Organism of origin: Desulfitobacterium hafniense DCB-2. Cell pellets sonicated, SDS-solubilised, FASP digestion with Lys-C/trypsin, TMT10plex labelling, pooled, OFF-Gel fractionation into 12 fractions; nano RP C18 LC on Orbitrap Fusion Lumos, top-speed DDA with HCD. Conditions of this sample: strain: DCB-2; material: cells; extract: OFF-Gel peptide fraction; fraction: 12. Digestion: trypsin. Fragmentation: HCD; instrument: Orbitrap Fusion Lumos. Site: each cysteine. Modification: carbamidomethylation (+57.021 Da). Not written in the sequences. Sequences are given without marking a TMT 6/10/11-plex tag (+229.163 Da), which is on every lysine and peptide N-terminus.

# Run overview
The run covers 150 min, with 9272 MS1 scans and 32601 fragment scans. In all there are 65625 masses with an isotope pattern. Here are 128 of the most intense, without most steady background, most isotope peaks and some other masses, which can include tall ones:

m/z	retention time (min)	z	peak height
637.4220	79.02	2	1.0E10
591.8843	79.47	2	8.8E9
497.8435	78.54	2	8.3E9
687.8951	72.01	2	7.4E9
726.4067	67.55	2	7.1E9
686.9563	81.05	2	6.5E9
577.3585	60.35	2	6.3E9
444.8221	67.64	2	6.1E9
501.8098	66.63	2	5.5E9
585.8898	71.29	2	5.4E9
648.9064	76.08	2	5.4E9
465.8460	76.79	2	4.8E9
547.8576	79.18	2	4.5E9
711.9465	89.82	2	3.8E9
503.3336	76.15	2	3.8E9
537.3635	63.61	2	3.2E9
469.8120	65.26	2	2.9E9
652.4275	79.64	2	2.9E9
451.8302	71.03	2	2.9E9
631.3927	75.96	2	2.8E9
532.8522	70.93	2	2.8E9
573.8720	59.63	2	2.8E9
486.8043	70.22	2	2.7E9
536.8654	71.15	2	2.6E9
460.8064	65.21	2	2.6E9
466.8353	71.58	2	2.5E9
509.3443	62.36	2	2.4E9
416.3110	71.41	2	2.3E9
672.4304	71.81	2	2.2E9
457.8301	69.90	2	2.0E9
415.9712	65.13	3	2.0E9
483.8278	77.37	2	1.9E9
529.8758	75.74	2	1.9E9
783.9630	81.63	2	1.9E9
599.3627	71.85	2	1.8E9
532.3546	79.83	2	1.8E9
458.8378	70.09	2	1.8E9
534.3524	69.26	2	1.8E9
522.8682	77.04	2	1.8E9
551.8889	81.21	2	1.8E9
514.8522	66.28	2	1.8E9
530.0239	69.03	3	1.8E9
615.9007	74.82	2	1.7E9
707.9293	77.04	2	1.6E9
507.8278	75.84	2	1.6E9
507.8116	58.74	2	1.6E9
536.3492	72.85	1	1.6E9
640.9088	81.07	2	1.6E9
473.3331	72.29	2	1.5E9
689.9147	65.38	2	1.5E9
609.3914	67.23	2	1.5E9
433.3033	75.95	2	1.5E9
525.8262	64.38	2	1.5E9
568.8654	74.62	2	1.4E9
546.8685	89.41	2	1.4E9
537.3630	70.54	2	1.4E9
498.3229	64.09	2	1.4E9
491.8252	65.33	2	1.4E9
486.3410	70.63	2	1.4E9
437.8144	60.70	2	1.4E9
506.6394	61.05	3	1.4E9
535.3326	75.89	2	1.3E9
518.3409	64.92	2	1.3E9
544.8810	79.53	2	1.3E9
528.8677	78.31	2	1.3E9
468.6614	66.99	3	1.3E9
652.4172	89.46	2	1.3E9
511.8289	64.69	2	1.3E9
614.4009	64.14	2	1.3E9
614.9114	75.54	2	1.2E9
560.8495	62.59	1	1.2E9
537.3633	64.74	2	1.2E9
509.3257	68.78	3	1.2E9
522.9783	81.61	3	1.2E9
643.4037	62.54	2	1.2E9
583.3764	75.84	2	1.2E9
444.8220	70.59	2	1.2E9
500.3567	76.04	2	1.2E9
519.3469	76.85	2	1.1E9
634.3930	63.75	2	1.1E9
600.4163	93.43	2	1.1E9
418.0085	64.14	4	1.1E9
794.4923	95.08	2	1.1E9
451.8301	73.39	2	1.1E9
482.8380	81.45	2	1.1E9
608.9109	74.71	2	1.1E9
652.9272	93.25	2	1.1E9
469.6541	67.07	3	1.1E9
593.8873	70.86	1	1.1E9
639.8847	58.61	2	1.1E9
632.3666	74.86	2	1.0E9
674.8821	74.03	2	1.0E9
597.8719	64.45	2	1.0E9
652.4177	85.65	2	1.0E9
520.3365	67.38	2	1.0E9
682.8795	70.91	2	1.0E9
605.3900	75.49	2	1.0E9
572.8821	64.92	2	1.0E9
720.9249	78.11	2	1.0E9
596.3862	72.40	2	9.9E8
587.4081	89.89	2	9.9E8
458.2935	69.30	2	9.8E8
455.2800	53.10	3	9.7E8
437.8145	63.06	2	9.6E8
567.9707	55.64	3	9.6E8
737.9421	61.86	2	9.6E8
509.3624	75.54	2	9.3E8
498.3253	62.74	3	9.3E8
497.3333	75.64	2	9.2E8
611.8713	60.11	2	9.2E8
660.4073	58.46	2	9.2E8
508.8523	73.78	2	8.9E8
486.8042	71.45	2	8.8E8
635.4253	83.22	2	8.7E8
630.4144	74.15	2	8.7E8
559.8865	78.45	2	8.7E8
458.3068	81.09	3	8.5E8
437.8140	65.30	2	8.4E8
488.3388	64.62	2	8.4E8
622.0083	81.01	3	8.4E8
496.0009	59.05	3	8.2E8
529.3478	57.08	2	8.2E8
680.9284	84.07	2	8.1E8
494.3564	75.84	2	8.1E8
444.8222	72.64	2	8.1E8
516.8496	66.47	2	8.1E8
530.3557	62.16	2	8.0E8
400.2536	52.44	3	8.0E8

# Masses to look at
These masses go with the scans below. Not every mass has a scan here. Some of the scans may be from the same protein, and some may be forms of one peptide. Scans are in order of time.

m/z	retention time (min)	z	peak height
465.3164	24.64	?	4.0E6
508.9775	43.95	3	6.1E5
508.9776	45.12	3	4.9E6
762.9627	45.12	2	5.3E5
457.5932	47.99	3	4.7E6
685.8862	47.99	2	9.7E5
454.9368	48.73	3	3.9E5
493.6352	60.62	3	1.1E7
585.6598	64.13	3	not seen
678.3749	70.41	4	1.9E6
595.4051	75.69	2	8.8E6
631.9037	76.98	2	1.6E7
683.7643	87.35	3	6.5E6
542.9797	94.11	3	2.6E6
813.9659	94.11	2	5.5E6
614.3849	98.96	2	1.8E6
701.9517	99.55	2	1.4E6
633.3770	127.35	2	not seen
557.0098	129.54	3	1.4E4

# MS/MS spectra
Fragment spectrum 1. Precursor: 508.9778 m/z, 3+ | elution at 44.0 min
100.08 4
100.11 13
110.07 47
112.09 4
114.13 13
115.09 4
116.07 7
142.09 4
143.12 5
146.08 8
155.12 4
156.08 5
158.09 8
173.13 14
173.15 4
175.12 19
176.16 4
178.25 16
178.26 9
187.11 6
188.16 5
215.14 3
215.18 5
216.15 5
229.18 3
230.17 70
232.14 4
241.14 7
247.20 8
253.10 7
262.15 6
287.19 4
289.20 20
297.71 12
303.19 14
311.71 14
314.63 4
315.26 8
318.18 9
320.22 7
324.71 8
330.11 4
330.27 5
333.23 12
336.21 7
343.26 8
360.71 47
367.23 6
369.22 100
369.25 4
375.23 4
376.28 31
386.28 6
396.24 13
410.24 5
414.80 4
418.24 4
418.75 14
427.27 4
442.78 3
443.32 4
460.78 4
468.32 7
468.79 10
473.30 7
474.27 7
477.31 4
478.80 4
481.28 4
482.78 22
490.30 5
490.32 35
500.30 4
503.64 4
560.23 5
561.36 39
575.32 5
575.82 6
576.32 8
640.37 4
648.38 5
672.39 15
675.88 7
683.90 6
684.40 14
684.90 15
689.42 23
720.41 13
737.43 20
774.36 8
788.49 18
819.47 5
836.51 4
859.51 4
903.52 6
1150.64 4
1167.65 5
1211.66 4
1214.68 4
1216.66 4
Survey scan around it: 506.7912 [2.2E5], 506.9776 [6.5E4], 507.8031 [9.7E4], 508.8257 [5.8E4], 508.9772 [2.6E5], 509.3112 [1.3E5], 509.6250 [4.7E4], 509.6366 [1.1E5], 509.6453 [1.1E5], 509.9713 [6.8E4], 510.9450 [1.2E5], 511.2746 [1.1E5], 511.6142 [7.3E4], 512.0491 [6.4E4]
Assignment: RVHDVQANK
Match confidence: firm, 99%
From: Dihydropteroate synthase (Dhaf_0151, B8FZD6)
Identified fragments:
m/z 110.07: immonium H
m/z 112.09: immonium R-NH3
m/z 230.17: whole tag
m/z 253.10: internal-HD
m/z 303.19: b3-NH3^2
m/z 311.71: b3^2
m/z 360.71: b4-NH3^2
m/z 369.22: b4^2
m/z 376.28: y1
m/z 386.28: b1
m/z 410.24: b5-NH3^2
m/z 418.75: b5^2
m/z 468.32: b2-NH3
m/z 473.30: y2-NH3
m/z 474.27: b6-NH3^2
m/z 482.78: b6^2
m/z 490.32: y2
m/z 561.36: y3
m/z 575.32: b8^2
m/z 672.39: y4-NH3
m/z 689.42: y4
m/z 720.41: b4-NH3
m/z 737.43: b4
m/z 788.49: y5
m/z 819.47: b5-NH3
m/z 836.51: b5
m/z 903.52: y6

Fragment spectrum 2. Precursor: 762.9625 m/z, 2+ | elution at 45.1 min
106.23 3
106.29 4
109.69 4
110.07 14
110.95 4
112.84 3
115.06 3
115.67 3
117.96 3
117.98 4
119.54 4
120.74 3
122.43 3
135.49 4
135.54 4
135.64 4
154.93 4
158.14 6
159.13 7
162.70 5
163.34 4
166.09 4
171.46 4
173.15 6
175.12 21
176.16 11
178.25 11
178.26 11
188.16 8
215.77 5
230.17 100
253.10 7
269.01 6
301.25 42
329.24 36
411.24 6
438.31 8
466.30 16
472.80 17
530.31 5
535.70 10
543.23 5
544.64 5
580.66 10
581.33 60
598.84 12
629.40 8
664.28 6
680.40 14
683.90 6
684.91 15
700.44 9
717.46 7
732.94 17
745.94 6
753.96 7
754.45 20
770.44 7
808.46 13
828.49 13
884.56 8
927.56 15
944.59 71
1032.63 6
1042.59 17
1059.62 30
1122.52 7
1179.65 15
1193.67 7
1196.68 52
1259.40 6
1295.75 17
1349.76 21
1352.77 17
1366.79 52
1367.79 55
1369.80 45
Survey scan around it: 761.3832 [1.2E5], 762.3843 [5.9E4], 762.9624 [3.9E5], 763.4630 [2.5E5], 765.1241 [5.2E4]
Assignment: VHDVQANKR
Match confidence: firm, 99%
From: Dihydropteroate synthase (Dhaf_0151, B8FZD6)
Identified fragments:
m/z 110.07: immonium H
m/z 175.12: y1
m/z 230.17: whole tag
m/z 253.10: internal-HD
m/z 301.25: a1
m/z 329.24: b1
m/z 438.31: a2
m/z 466.30: b2
m/z 472.80: y6^2
m/z 530.31: y7^2
m/z 581.33: b3
m/z 598.84: y8^2
m/z 629.40: y3-NH3
m/z 680.40: b4
m/z 700.44: y4-NH3
m/z 717.46: y4
m/z 753.96: precursor-H2O^2
m/z 754.45: precursor-NH3^2
m/z 808.46: b5
m/z 828.49: y5-NH3
m/z 927.56: y6-NH3
m/z 944.59: y6
m/z 1042.59: y7-NH3
m/z 1059.62: y7
m/z 1179.65: y8-NH3
m/z 1196.68: y8

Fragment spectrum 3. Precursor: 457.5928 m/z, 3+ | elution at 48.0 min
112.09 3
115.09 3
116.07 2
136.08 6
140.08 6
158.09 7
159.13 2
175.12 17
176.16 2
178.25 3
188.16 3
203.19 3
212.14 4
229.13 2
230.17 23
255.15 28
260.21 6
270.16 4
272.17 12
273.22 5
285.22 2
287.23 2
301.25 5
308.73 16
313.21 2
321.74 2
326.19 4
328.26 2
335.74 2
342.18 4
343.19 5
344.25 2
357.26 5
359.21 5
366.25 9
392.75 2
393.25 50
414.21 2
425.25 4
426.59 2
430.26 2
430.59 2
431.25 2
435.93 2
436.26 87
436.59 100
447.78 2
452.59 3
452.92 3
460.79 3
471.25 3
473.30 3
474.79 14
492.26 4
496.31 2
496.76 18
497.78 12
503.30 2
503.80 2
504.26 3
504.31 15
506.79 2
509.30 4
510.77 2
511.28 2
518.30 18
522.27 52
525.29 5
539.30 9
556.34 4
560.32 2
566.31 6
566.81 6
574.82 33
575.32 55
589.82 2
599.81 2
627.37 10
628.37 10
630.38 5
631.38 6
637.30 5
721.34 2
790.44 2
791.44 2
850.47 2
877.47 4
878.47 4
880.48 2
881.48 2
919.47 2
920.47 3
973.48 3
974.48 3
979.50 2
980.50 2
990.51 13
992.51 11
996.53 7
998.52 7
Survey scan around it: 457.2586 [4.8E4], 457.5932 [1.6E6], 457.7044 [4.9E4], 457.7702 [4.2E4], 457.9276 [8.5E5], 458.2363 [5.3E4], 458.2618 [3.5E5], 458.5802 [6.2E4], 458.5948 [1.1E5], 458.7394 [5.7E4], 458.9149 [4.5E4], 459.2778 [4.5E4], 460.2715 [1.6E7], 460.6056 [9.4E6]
Assignment: M[Oxidation]KDYSPR
Match confidence: firm, 99%
From: Dihydropteroate synthase (Dhaf_0151, B8FZD6)
Identified fragments:
m/z 112.09: immonium R-NH3
m/z 136.08: immonium Y
m/z 158.09: y1-NH3
m/z 175.12: y1
m/z 230.17: whole tag
m/z 255.15: y2-NH3
m/z 272.17: y2
m/z 342.18: y3-NH3
m/z 359.21: y3
m/z 425.25: b3^2
m/z 436.26: precursor-CH4SO^3
m/z 436.59: precursor-CH4SO^3 13C
m/z 497.78: y6^2
m/z 504.26: y4-H2O
m/z 506.79: b4^2
m/z 522.27: y4
m/z 589.82: b6-H2O^2
m/z 637.30: y5

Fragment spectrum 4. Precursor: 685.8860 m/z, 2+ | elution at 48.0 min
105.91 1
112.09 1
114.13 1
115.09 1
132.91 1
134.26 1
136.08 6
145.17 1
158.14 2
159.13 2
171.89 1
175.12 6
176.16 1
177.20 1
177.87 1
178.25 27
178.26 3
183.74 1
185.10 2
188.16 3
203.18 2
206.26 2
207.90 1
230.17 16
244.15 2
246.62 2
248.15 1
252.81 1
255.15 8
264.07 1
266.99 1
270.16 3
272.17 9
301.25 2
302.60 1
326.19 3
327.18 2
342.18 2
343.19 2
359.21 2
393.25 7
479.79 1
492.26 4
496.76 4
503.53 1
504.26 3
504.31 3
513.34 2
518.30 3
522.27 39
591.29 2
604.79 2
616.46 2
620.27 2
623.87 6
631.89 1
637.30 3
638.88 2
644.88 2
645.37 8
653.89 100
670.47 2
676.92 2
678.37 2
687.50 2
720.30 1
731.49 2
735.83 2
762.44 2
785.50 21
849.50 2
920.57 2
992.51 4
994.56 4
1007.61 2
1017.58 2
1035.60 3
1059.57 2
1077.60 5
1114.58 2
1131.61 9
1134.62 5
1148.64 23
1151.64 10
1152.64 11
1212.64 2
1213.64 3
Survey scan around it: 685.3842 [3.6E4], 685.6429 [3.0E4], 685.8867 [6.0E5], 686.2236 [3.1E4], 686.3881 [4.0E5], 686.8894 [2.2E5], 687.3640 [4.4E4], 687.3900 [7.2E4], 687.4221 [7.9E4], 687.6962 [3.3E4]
The same neutral mass as scan 3, at another charge and at about the same time. Recurring here: that scan's y1, y2, y3, y4 and y5.
Assignment: M[Oxidation]KDYSPR
Match confidence: firm, 99%
From: Dihydropteroate synthase (Dhaf_0151, B8FZD6)
Identified fragments:
m/z 112.09: immonium R-NH3
m/z 136.08: immonium Y
m/z 175.12: y1
m/z 230.17: whole tag
m/z 255.15: y2-NH3
m/z 272.17: y2
m/z 342.18: y3-NH3
m/z 359.21: y3
m/z 504.26: y4-H2O
m/z 522.27: y4
m/z 620.27: y5-NH3
m/z 637.30: y5
m/z 653.89: precursor-CH4SO^2
m/z 670.47: b2-CH4SO
m/z 785.50: b3-CH4SO
m/z 849.50: b3
m/z 994.56: y6
m/z 1035.60: b5-CH4SO

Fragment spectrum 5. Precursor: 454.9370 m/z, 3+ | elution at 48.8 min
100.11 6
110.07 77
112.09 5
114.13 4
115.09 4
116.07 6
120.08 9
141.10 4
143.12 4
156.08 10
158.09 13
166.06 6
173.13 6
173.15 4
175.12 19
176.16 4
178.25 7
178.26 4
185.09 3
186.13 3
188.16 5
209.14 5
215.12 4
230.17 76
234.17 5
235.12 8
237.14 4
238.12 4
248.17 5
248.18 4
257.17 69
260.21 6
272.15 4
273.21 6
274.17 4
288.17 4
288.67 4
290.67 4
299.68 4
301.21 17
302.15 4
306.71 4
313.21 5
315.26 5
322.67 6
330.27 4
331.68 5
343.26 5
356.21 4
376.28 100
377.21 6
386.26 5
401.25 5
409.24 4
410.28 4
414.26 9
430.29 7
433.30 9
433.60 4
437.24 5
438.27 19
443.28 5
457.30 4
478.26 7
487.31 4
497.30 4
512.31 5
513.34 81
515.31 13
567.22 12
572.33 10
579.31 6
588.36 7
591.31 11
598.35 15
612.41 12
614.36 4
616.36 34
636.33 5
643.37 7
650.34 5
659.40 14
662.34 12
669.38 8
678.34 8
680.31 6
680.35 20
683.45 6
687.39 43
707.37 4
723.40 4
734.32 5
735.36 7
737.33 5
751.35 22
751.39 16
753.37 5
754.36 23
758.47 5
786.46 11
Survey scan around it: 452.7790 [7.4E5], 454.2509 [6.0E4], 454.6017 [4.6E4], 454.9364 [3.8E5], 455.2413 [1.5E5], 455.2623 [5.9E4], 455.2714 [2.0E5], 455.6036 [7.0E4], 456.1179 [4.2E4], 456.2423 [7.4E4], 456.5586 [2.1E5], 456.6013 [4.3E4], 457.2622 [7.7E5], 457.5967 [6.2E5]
Assignment: M[Oxidation]TTTAVHK
Match confidence: firm, 99%
From: Acyl-CoA dehydrogenase domain protein (Dhaf_0310, B8G0V8)
Identified fragments:
m/z 110.07: immonium H
m/z 230.17: whole tag
m/z 257.17: y2^2
m/z 306.71: y3^2
m/z 376.28: y1
m/z 377.21: b1
m/z 414.26: b2-CH4SO
m/z 433.60: precursor-CH4SO^3
m/z 443.28: y6^2
m/z 478.26: b2
m/z 513.34: y2
m/z 515.31: b3-CH4SO
m/z 579.31: b3
m/z 612.41: y3
m/z 616.36: b4-CH4SO
m/z 662.34: b4-H2O
m/z 680.35: b4
m/z 683.45: y4
m/z 687.39: b5-CH4SO
m/z 723.40: a5
m/z 751.39: b5
m/z 786.46: b6-CH4SO

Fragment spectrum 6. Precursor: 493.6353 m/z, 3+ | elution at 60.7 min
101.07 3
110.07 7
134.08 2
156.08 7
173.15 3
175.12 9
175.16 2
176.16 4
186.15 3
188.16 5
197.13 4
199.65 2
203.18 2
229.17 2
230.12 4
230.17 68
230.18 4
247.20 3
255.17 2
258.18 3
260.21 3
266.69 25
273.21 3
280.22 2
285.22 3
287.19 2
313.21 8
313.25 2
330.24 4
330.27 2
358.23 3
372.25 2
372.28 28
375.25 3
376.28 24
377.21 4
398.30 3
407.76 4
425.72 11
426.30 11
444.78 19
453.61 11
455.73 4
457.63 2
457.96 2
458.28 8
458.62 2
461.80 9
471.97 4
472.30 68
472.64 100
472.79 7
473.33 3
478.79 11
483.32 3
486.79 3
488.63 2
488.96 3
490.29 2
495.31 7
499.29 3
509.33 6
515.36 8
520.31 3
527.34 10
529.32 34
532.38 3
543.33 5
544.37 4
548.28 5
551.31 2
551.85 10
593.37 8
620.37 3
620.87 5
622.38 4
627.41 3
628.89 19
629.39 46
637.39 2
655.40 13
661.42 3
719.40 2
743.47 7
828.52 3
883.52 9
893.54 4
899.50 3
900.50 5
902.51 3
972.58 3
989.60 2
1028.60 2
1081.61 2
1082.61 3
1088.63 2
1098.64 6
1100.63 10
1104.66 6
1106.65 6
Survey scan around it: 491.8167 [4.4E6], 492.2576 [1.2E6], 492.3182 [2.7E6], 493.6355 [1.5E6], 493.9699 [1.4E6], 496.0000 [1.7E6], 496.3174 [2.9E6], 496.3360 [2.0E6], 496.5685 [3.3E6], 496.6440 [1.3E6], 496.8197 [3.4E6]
Assignment: M[Oxidation]ITQIDRK
Match confidence: firm, 99%
From: Large ribosomal subunit protein uL18 (rplR, B8G1Y2)
Identified fragments:
m/z 101.07: immonium Q
m/z 230.17: whole tag
m/z 258.18: y2-NH3^2
m/z 266.69: y2^2
m/z 376.28: y1
m/z 377.21: b1
m/z 426.30: b2-CH4SO
m/z 444.78: y5^2
m/z 472.30: precursor-CH4SO^3
m/z 472.64: precursor-CH4SO^3 13C
m/z 486.79: y6-NH3^2
m/z 490.29: b2
m/z 495.31: y6^2
m/z 515.36: y2-NH3
m/z 527.34: b3-CH4SO
m/z 532.38: y2
m/z 543.33: y7-NH3^2
m/z 551.85: y7^2
m/z 655.40: b4-CH4SO
m/z 719.40: b4
m/z 743.47: y4-NH3
m/z 883.52: b6-CH4SO
m/z 972.58: y6-NH3
m/z 989.60: y6

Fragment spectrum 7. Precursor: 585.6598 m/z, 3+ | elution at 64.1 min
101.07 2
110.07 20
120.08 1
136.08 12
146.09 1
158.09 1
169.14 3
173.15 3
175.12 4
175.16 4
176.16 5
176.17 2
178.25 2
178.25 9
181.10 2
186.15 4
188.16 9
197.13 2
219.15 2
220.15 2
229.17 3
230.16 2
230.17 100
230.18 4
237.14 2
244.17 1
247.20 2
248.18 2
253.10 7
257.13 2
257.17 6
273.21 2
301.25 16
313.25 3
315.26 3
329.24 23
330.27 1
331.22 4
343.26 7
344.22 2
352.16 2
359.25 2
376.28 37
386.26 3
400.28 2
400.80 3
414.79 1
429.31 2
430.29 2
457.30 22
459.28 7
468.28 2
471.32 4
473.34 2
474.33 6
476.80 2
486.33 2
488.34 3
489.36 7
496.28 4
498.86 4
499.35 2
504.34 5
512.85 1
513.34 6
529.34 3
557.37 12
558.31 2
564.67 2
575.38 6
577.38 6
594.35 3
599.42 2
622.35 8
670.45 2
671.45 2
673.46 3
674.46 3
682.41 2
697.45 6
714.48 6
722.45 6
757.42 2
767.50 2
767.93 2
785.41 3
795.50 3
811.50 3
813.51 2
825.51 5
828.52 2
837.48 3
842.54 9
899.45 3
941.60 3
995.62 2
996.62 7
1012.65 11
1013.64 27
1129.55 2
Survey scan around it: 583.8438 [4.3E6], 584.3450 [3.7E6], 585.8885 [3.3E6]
Assignment: TQYYNTEIHK
Match confidence: firm, 99%
From: Polyamine aminopropyltransferase (speE, B8FZG7)
Identified fragments:
m/z 101.07: immonium Q
m/z 110.07: immonium H
m/z 136.08: immonium Y
m/z 230.17: whole tag
m/z 257.17: y2^2
m/z 331.22: b1
m/z 359.25: y1-NH3
m/z 376.28: y1
m/z 459.28: b2
m/z 513.34: y2
m/z 558.31: y7-H2O^2
m/z 594.35: a3
m/z 622.35: b3
m/z 757.42: a4
m/z 785.41: b4
m/z 899.45: b5
m/z 1129.55: b7

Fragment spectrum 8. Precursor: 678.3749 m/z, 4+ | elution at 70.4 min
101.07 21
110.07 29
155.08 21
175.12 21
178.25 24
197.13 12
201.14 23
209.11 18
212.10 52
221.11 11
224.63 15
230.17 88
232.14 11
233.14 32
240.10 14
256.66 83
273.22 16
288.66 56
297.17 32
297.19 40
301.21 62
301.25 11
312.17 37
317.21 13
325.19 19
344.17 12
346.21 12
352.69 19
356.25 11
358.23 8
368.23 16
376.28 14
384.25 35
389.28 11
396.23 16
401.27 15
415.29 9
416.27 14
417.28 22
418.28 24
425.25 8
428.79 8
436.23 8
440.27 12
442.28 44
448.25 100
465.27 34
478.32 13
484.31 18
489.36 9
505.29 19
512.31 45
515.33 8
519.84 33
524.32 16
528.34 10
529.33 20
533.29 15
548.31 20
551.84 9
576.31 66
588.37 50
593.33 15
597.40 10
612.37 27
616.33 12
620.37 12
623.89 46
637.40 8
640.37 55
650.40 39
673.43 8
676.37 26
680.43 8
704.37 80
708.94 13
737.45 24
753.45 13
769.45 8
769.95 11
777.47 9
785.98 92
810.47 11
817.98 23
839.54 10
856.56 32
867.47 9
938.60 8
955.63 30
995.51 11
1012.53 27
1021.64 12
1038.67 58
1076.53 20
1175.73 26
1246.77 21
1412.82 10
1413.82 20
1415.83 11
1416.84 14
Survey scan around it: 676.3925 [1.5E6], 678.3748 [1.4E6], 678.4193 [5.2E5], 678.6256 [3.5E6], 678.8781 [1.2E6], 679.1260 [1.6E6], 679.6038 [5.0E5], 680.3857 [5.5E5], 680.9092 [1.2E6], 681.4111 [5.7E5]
Assignment: AM[Oxidation]QQIGSDPGGIAHM[Oxidation]VGKPIGR
Match confidence: firm, 99%
From: Dihydropteroate synthase (Dhaf_0151, B8FZD6)
Identified fragments:
m/z 101.07: immonium Q
m/z 110.07: immonium H
m/z 175.12: y1
m/z 212.10: internal-PGG
m/z 230.17: whole tag
m/z 232.14: y2
m/z 273.22: a1
m/z 301.21: b1
m/z 325.19: internal-PGGI
m/z 384.25: b2-CH4SO
m/z 396.23: internal-PGGIA
m/z 425.25: y4-NH3
m/z 428.79: y6^2
m/z 442.28: y4
m/z 448.25: b2
m/z 478.32: y7^2
m/z 512.31: b3-CH4SO
m/z 519.84: y8-CH4SO^2
m/z 533.29: internal-PGGIAH
m/z 548.31: a3
m/z 551.84: y8^2
m/z 576.31: b3
m/z 588.37: y9-CH4SO^2
m/z 620.37: y9^2
m/z 640.37: b4-CH4SO
m/z 676.37: a4
m/z 704.37: b4
m/z 737.45: y13-CH4SO^2
m/z 753.45: b5-CH4SO
m/z 769.45: y13^2
m/z 769.95: y13^2 13C
m/z 785.98: y14-CH4SO^2
m/z 810.47: b6-CH4SO
m/z 817.98: y14^2
m/z 839.54: y6-NH3
m/z 856.56: y6
m/z 938.60: y7-NH3
m/z 955.63: y7
m/z 1012.53: b8-CH4SO
m/z 1038.67: y8-CH4SO
m/z 1076.53: b8
m/z 1175.73: y9-CH4SO
m/z 1246.77: y10-CH4SO

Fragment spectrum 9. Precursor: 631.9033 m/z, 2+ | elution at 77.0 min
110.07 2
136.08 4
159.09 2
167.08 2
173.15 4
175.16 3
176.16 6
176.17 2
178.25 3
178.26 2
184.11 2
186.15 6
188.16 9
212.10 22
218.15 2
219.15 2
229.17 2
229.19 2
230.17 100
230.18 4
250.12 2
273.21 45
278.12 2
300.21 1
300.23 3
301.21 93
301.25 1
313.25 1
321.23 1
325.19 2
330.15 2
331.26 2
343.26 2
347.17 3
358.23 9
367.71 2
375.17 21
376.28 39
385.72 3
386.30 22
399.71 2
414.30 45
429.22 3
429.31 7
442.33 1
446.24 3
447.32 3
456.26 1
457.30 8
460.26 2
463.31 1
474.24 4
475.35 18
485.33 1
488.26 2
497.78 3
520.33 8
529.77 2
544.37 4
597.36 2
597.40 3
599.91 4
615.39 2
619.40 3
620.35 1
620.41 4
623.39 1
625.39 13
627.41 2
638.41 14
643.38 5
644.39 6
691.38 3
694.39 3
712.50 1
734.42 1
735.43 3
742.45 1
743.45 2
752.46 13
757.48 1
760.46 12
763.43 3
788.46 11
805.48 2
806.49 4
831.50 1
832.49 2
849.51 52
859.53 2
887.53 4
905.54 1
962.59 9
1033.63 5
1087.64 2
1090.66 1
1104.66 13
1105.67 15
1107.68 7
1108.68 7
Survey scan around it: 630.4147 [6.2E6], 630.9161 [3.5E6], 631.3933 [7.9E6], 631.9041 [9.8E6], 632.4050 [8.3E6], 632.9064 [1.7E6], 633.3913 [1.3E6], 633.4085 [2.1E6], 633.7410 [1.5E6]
Assignment: ALPNYVK
Match confidence: firm, 99%
From: Polyamine aminopropyltransferase (speE, B8FZG7)
Identified fragments:
m/z 136.08: immonium Y
m/z 184.11: internal-PN-CO
m/z 212.10: internal-PN
m/z 230.17: whole tag
m/z 250.12: internal-NY-CO
m/z 273.21: a1
m/z 278.12: internal-NY
m/z 301.21: b1
m/z 325.19: internal-LPN
m/z 375.17: internal-PNY
m/z 376.28: y1
m/z 386.30: a2
m/z 414.30: b2
m/z 474.24: internal-PNYV
m/z 475.35: y2
m/z 488.26: internal-LPNY
m/z 597.40: a4
m/z 620.41: y3-H2O
m/z 623.39: precursor-NH3^2
m/z 625.39: b4
m/z 638.41: y3
m/z 735.43: y4-NH3
m/z 752.46: y4
m/z 760.46: a5
m/z 788.46: b5
m/z 832.49: y5-NH3
m/z 849.51: y5
m/z 859.53: a6
m/z 887.53: b6
m/z 962.59: y6

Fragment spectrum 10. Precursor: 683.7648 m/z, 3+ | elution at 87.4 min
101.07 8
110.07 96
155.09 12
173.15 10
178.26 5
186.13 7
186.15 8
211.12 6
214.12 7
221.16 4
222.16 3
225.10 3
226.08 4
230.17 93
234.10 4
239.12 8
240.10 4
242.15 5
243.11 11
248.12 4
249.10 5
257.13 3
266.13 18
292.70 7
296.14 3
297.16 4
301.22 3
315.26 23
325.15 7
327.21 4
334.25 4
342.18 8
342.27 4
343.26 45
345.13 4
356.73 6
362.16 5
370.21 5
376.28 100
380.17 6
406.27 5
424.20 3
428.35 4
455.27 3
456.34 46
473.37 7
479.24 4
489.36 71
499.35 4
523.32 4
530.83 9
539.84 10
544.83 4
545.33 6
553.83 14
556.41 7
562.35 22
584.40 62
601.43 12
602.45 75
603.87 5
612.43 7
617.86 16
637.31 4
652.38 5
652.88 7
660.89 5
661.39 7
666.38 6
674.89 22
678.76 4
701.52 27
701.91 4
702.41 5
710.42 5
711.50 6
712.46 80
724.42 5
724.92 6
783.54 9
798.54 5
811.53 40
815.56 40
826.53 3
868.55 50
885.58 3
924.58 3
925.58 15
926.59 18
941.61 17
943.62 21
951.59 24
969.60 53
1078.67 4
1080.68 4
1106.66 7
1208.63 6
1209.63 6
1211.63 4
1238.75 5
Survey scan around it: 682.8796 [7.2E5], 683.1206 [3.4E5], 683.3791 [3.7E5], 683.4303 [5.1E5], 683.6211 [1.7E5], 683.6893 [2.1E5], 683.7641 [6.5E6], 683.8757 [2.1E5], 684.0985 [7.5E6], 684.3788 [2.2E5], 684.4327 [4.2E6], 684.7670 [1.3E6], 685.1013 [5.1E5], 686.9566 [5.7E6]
Assignment: ILQQVGTHQNVLIK
Match confidence: firm, 99%
From: UDP-glucose/GDP-mannose dehydrogenase (Dhaf_0892, B8FY68)
Identified fragments:
m/z 101.07: immonium Q
m/z 110.07: immonium H
m/z 186.13: internal-NV-CO
m/z 211.12: internal-TH-CO
m/z 214.12: internal-NV
m/z 230.17: whole tag
m/z 239.12: internal-TH
m/z 242.15: internal-LQ
m/z 243.11: internal-QN
m/z 257.13: internal-QQ
m/z 266.13: internal-HQ
m/z 296.14: internal-GTH
m/z 315.26: a1
m/z 327.21: internal-NVL
m/z 342.18: internal-QNV
m/z 343.26: b1
m/z 370.21: internal-LQQ
m/z 376.28: y1
m/z 380.17: internal-HQN
m/z 424.20: internal-GTHQ
m/z 428.35: a2
m/z 455.27: internal-QNVL
m/z 456.34: b2
m/z 479.24: internal-HQNV
m/z 489.36: y2
m/z 544.83: b8-H2O^2
m/z 545.33: b8-H2O^2 13C
m/z 553.83: b8^2
m/z 556.41: a3
m/z 584.40: b3
m/z 602.45: y3
m/z 617.86: b9^2
m/z 666.38: b10-NH3^2
m/z 674.89: b10^2
m/z 701.52: y4
m/z 712.46: b4
m/z 724.42: b11^2
m/z 724.92: b11^2 13C
m/z 783.54: a5
m/z 798.54: y5-NH3
m/z 811.53: b5
m/z 815.56: y5
m/z 868.55: b6
m/z 926.59: y6-NH3
m/z 941.61: a7
m/z 943.62: y6
m/z 951.59: b7-H2O
m/z 969.60: b7
m/z 1078.67: a8
m/z 1080.68: y7
m/z 1106.66: b8
m/z 1238.75: y9

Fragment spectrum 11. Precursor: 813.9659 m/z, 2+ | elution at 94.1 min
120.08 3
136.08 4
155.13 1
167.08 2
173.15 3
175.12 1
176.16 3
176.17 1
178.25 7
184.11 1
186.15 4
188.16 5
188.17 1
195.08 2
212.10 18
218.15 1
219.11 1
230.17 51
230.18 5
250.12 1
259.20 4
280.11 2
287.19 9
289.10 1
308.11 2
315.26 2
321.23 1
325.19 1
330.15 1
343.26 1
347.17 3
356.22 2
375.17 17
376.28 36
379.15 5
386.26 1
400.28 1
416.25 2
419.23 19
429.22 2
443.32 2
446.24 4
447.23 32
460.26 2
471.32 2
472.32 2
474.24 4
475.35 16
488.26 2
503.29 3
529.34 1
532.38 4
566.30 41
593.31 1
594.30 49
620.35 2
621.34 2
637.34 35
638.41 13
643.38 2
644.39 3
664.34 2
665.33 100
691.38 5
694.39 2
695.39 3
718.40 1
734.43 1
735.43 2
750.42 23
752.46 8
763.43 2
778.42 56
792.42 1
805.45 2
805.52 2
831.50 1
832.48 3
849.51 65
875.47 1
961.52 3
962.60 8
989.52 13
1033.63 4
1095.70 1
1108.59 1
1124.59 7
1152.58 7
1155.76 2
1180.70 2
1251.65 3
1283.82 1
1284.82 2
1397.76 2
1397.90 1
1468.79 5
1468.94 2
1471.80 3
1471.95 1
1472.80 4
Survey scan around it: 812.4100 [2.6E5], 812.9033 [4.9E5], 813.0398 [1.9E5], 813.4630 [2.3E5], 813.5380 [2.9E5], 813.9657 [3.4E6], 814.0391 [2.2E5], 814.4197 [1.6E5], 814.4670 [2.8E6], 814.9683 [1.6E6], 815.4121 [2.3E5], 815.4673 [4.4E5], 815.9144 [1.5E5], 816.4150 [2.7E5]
Compared with scan 9, the neutral mass is about 364.13 Da heavier. The peaks in common include scan 9's y1, y2, y3, y4, y5 and y6. Shifted by that mass: scan 9's b1 to 665.33 (b4 here), b2 to 778.42 (b5 here), b4 to 989.52 (b7 here), b5 to 1152.58 (b8 here), b6 to 1251.65 (b9 here).
Assignment: GCFALPNYVK
Match confidence: firm, 99%
From: Polyamine aminopropyltransferase (speE, B8FZG7)
Identified fragments:
m/z 120.08: immonium F
m/z 136.08: immonium Y
m/z 184.11: internal-PN-CO
m/z 212.10: internal-PN
m/z 219.11: internal-FA
m/z 230.17: whole tag
m/z 259.20: a1
m/z 280.11: internal-CF-CO
m/z 287.19: b1
m/z 308.11: internal-CF
m/z 325.19: internal-LPN
m/z 375.17: internal-PNY
m/z 376.28: y1
m/z 379.15: internal-CFA
m/z 419.23: a2
m/z 429.22: b2-H2O
m/z 447.23: b2
m/z 474.24: internal-PNYV
m/z 475.35: y2
m/z 488.26: internal-LPNY
m/z 566.30: a3
m/z 594.30: b3
m/z 637.34: a4
m/z 638.41: y3
m/z 665.33: b4
m/z 735.43: y4-NH3
m/z 750.42: a5
m/z 752.46: y4
m/z 778.42: b5
m/z 805.45: precursor-NH3^2
m/z 832.48: y5-NH3
m/z 849.51: y5
m/z 875.47: b6
m/z 961.52: a7
m/z 962.60: y6
m/z 989.52: b7
m/z 1033.63: y7
m/z 1124.59: a8
m/z 1152.58: b8
m/z 1180.70: y8
m/z 1251.65: b9

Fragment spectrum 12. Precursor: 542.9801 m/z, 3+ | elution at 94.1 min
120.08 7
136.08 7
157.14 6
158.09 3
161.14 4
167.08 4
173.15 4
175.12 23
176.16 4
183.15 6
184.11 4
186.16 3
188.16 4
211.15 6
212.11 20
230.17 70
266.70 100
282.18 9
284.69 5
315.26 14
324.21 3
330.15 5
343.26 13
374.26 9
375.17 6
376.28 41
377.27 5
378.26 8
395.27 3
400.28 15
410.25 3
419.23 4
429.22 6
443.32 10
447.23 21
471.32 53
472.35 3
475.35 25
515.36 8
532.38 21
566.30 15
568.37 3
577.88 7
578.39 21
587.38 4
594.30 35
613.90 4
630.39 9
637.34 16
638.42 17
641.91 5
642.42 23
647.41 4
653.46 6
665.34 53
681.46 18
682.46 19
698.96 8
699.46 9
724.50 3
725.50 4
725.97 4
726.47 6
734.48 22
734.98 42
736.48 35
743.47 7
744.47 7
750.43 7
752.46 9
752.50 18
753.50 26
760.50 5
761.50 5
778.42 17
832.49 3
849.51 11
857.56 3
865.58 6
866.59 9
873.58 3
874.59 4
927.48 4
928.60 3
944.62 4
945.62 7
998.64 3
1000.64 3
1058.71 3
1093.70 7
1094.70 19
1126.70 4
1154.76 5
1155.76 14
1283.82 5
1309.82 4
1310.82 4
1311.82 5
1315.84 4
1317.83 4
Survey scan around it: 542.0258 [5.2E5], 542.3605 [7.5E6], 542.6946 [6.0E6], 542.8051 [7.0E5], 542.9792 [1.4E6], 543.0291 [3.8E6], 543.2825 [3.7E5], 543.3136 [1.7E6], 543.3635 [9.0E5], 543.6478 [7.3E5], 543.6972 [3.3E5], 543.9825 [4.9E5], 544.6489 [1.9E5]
The same neutral mass as scan 11, in a different charge state and at about the same time. Shared peaks include that scan's b3, b4, b5, y1, y2, y3, y4 and y5.
Assignment: GCFALPNYVK
Match confidence: firm, 99%
From: Polyamine aminopropyltransferase (speE, B8FZG7)
Identified fragments:
m/z 120.08: immonium F
m/z 136.08: immonium Y
m/z 230.17: whole tag
m/z 282.18: internal-ALP
m/z 375.17: internal-PNY
m/z 376.28: y1
m/z 419.23: a2
m/z 429.22: b2-H2O
m/z 447.23: b2
m/z 475.35: y2
m/z 566.30: a3
m/z 594.30: b3
m/z 637.34: a4
m/z 638.42: y3
m/z 665.34: b4
m/z 750.43: a5
m/z 752.46: y4
m/z 778.42: b5
m/z 832.49: y5-NH3
m/z 849.51: y5

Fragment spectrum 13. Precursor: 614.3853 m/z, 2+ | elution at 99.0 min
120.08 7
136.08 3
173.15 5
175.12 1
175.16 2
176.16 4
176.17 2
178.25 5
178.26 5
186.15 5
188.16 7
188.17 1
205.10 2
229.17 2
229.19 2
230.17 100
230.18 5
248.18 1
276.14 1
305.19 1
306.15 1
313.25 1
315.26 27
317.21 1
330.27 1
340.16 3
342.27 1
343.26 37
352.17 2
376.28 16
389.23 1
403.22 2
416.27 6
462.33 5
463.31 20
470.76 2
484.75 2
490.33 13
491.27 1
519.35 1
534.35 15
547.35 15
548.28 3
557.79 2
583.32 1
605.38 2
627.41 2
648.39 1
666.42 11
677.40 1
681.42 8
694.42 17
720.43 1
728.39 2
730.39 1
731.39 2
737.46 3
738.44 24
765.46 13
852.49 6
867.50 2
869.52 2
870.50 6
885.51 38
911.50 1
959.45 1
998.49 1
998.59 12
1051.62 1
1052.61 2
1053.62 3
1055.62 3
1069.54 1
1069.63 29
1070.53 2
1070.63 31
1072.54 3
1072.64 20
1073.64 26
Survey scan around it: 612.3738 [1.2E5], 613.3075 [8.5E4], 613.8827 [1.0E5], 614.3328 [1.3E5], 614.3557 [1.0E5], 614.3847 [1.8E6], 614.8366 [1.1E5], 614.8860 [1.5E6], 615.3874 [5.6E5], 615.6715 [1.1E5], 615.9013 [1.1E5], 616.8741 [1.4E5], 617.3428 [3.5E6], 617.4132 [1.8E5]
Assignment: LFGFASK
Match confidence: firm, 99%
From: Polyamine aminopropyltransferase (speE, B8FZG7)
Identified fragments:
m/z 120.08: immonium F
m/z 205.10: internal-FG
m/z 230.17: whole tag
m/z 276.14: internal-GFA
m/z 306.15: internal-FAS
m/z 315.26: a1
m/z 343.26: b1
m/z 352.17: internal-FGF
m/z 376.28: y1
m/z 462.33: a2
m/z 463.31: y2
m/z 490.33: b2
m/z 519.35: a3
m/z 534.35: y3
m/z 547.35: b3
m/z 605.38: precursor-H2O^2
m/z 666.42: a4
m/z 681.42: y4
m/z 694.42: b4
m/z 720.43: y5-H2O
m/z 737.46: a5
m/z 738.44: y5
m/z 765.46: b5
m/z 852.49: b6
m/z 867.50: y6-H2O
m/z 885.51: y6

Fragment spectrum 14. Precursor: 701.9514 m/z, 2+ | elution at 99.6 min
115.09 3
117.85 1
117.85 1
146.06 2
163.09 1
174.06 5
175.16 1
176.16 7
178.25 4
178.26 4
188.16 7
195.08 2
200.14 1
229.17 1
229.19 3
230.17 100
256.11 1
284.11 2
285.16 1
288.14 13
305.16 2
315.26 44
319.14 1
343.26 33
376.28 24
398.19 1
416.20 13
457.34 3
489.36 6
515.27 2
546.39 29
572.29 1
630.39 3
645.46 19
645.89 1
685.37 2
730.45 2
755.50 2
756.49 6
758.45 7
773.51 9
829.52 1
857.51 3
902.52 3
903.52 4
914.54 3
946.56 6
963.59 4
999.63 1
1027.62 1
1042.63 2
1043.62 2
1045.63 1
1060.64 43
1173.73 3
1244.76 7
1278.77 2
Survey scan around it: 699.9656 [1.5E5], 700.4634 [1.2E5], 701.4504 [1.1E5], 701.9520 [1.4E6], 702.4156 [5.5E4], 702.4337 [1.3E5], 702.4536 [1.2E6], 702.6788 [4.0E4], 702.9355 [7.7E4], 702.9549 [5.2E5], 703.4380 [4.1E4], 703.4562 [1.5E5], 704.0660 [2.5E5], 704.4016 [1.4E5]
Assignment: LAAQPFGLK
Match confidence: speculative, 30%
From: Dihydropteroate synthase (Dhaf_0151, B8FZD6), if the peptide is right
Identified fragments:
m/z 230.17: whole tag
m/z 315.26: a1
m/z 343.26: b1
m/z 376.28: y1
m/z 457.34: a3
m/z 489.36: y2
m/z 546.39: y3
m/z 829.52: a6
m/z 857.51: b6
m/z 914.54: b7
m/z 999.63: a8
m/z 1027.62: b8
m/z 1043.62: y8-NH3
m/z 1060.64: y8

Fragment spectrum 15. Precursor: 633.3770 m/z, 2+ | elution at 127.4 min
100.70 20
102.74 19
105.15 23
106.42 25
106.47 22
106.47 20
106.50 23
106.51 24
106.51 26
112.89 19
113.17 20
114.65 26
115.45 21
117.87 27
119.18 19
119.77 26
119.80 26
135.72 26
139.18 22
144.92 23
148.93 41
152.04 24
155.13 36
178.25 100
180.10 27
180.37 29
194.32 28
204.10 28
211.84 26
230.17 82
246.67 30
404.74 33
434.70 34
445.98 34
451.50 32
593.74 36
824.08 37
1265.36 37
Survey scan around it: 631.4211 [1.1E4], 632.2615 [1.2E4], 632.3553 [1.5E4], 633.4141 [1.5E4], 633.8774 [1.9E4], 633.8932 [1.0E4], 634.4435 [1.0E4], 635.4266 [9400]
Assignment: no peptide assigned

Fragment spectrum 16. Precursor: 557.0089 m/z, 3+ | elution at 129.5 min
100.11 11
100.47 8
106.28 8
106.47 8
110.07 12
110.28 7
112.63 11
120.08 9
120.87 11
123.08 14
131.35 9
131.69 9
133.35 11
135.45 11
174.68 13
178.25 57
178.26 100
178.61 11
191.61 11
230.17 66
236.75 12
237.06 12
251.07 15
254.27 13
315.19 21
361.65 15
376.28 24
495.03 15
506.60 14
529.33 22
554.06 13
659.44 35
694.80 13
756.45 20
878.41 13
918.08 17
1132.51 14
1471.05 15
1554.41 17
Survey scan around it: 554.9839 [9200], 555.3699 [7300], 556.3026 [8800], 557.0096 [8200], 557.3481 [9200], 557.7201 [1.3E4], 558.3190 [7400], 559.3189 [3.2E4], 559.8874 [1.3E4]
Assignment: unassigned

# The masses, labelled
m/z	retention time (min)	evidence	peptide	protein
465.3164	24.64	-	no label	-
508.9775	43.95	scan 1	RVHDVQANK	Dihydropteroate synthase (B8FZD6)
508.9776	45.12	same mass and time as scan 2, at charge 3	VHDVQANKR	Dihydropteroate synthase (B8FZD6)
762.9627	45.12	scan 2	VHDVQANKR	Dihydropteroate synthase (B8FZD6)
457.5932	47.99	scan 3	M[Oxidation]KDYSPR	Dihydropteroate synthase (B8FZD6)
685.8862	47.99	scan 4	M[Oxidation]KDYSPR	Dihydropteroate synthase (B8FZD6)
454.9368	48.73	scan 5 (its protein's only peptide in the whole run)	M[Oxidation]TTTAVHK	Acyl-CoA dehydrogenase domain protein (B8G0V8) (rests on one peptide)
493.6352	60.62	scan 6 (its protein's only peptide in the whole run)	M[Oxidation]ITQIDRK	rplR (rests on one peptide)
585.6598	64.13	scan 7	TQYYNTEIHK	speE
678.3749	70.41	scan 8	AM[Oxidation]QQIGSDPGGIAHM[Oxidation]VGKPIGR	Dihydropteroate synthase (B8FZD6)
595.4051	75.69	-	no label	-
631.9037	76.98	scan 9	ALPNYVK	speE
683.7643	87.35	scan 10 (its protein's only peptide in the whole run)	ILQQVGTHQNVLIK	UDP-glucose/GDP-mannose dehydrogenase (B8FY68) (rests on one peptide)
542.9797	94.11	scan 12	GCFALPNYVK	speE
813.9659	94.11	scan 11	GCFALPNYVK	speE
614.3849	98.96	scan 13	LFGFASK	speE
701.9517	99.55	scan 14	LAAQPFGLK (only a guess)	Dihydropteroate synthase (B8FZD6), if the peptide is right
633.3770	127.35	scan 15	no label	-
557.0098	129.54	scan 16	no label	-

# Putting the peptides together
- Scans 1, 2, 3, 4 and 8: 4 peptides of Dihydropteroate synthase (Dhaf_0151, B8FZD6). These scans cover residues 1-7, 20-41 and 378-387 of its 407 residues. Scan 14 may belong here too.
- Scans 7, 9, 11, 12 and 13: 4 peptides of Polyamine aminopropyltransferase (speE, B8FZG7). These scans cover residues 231-237 and 257-276 of its 284 residues.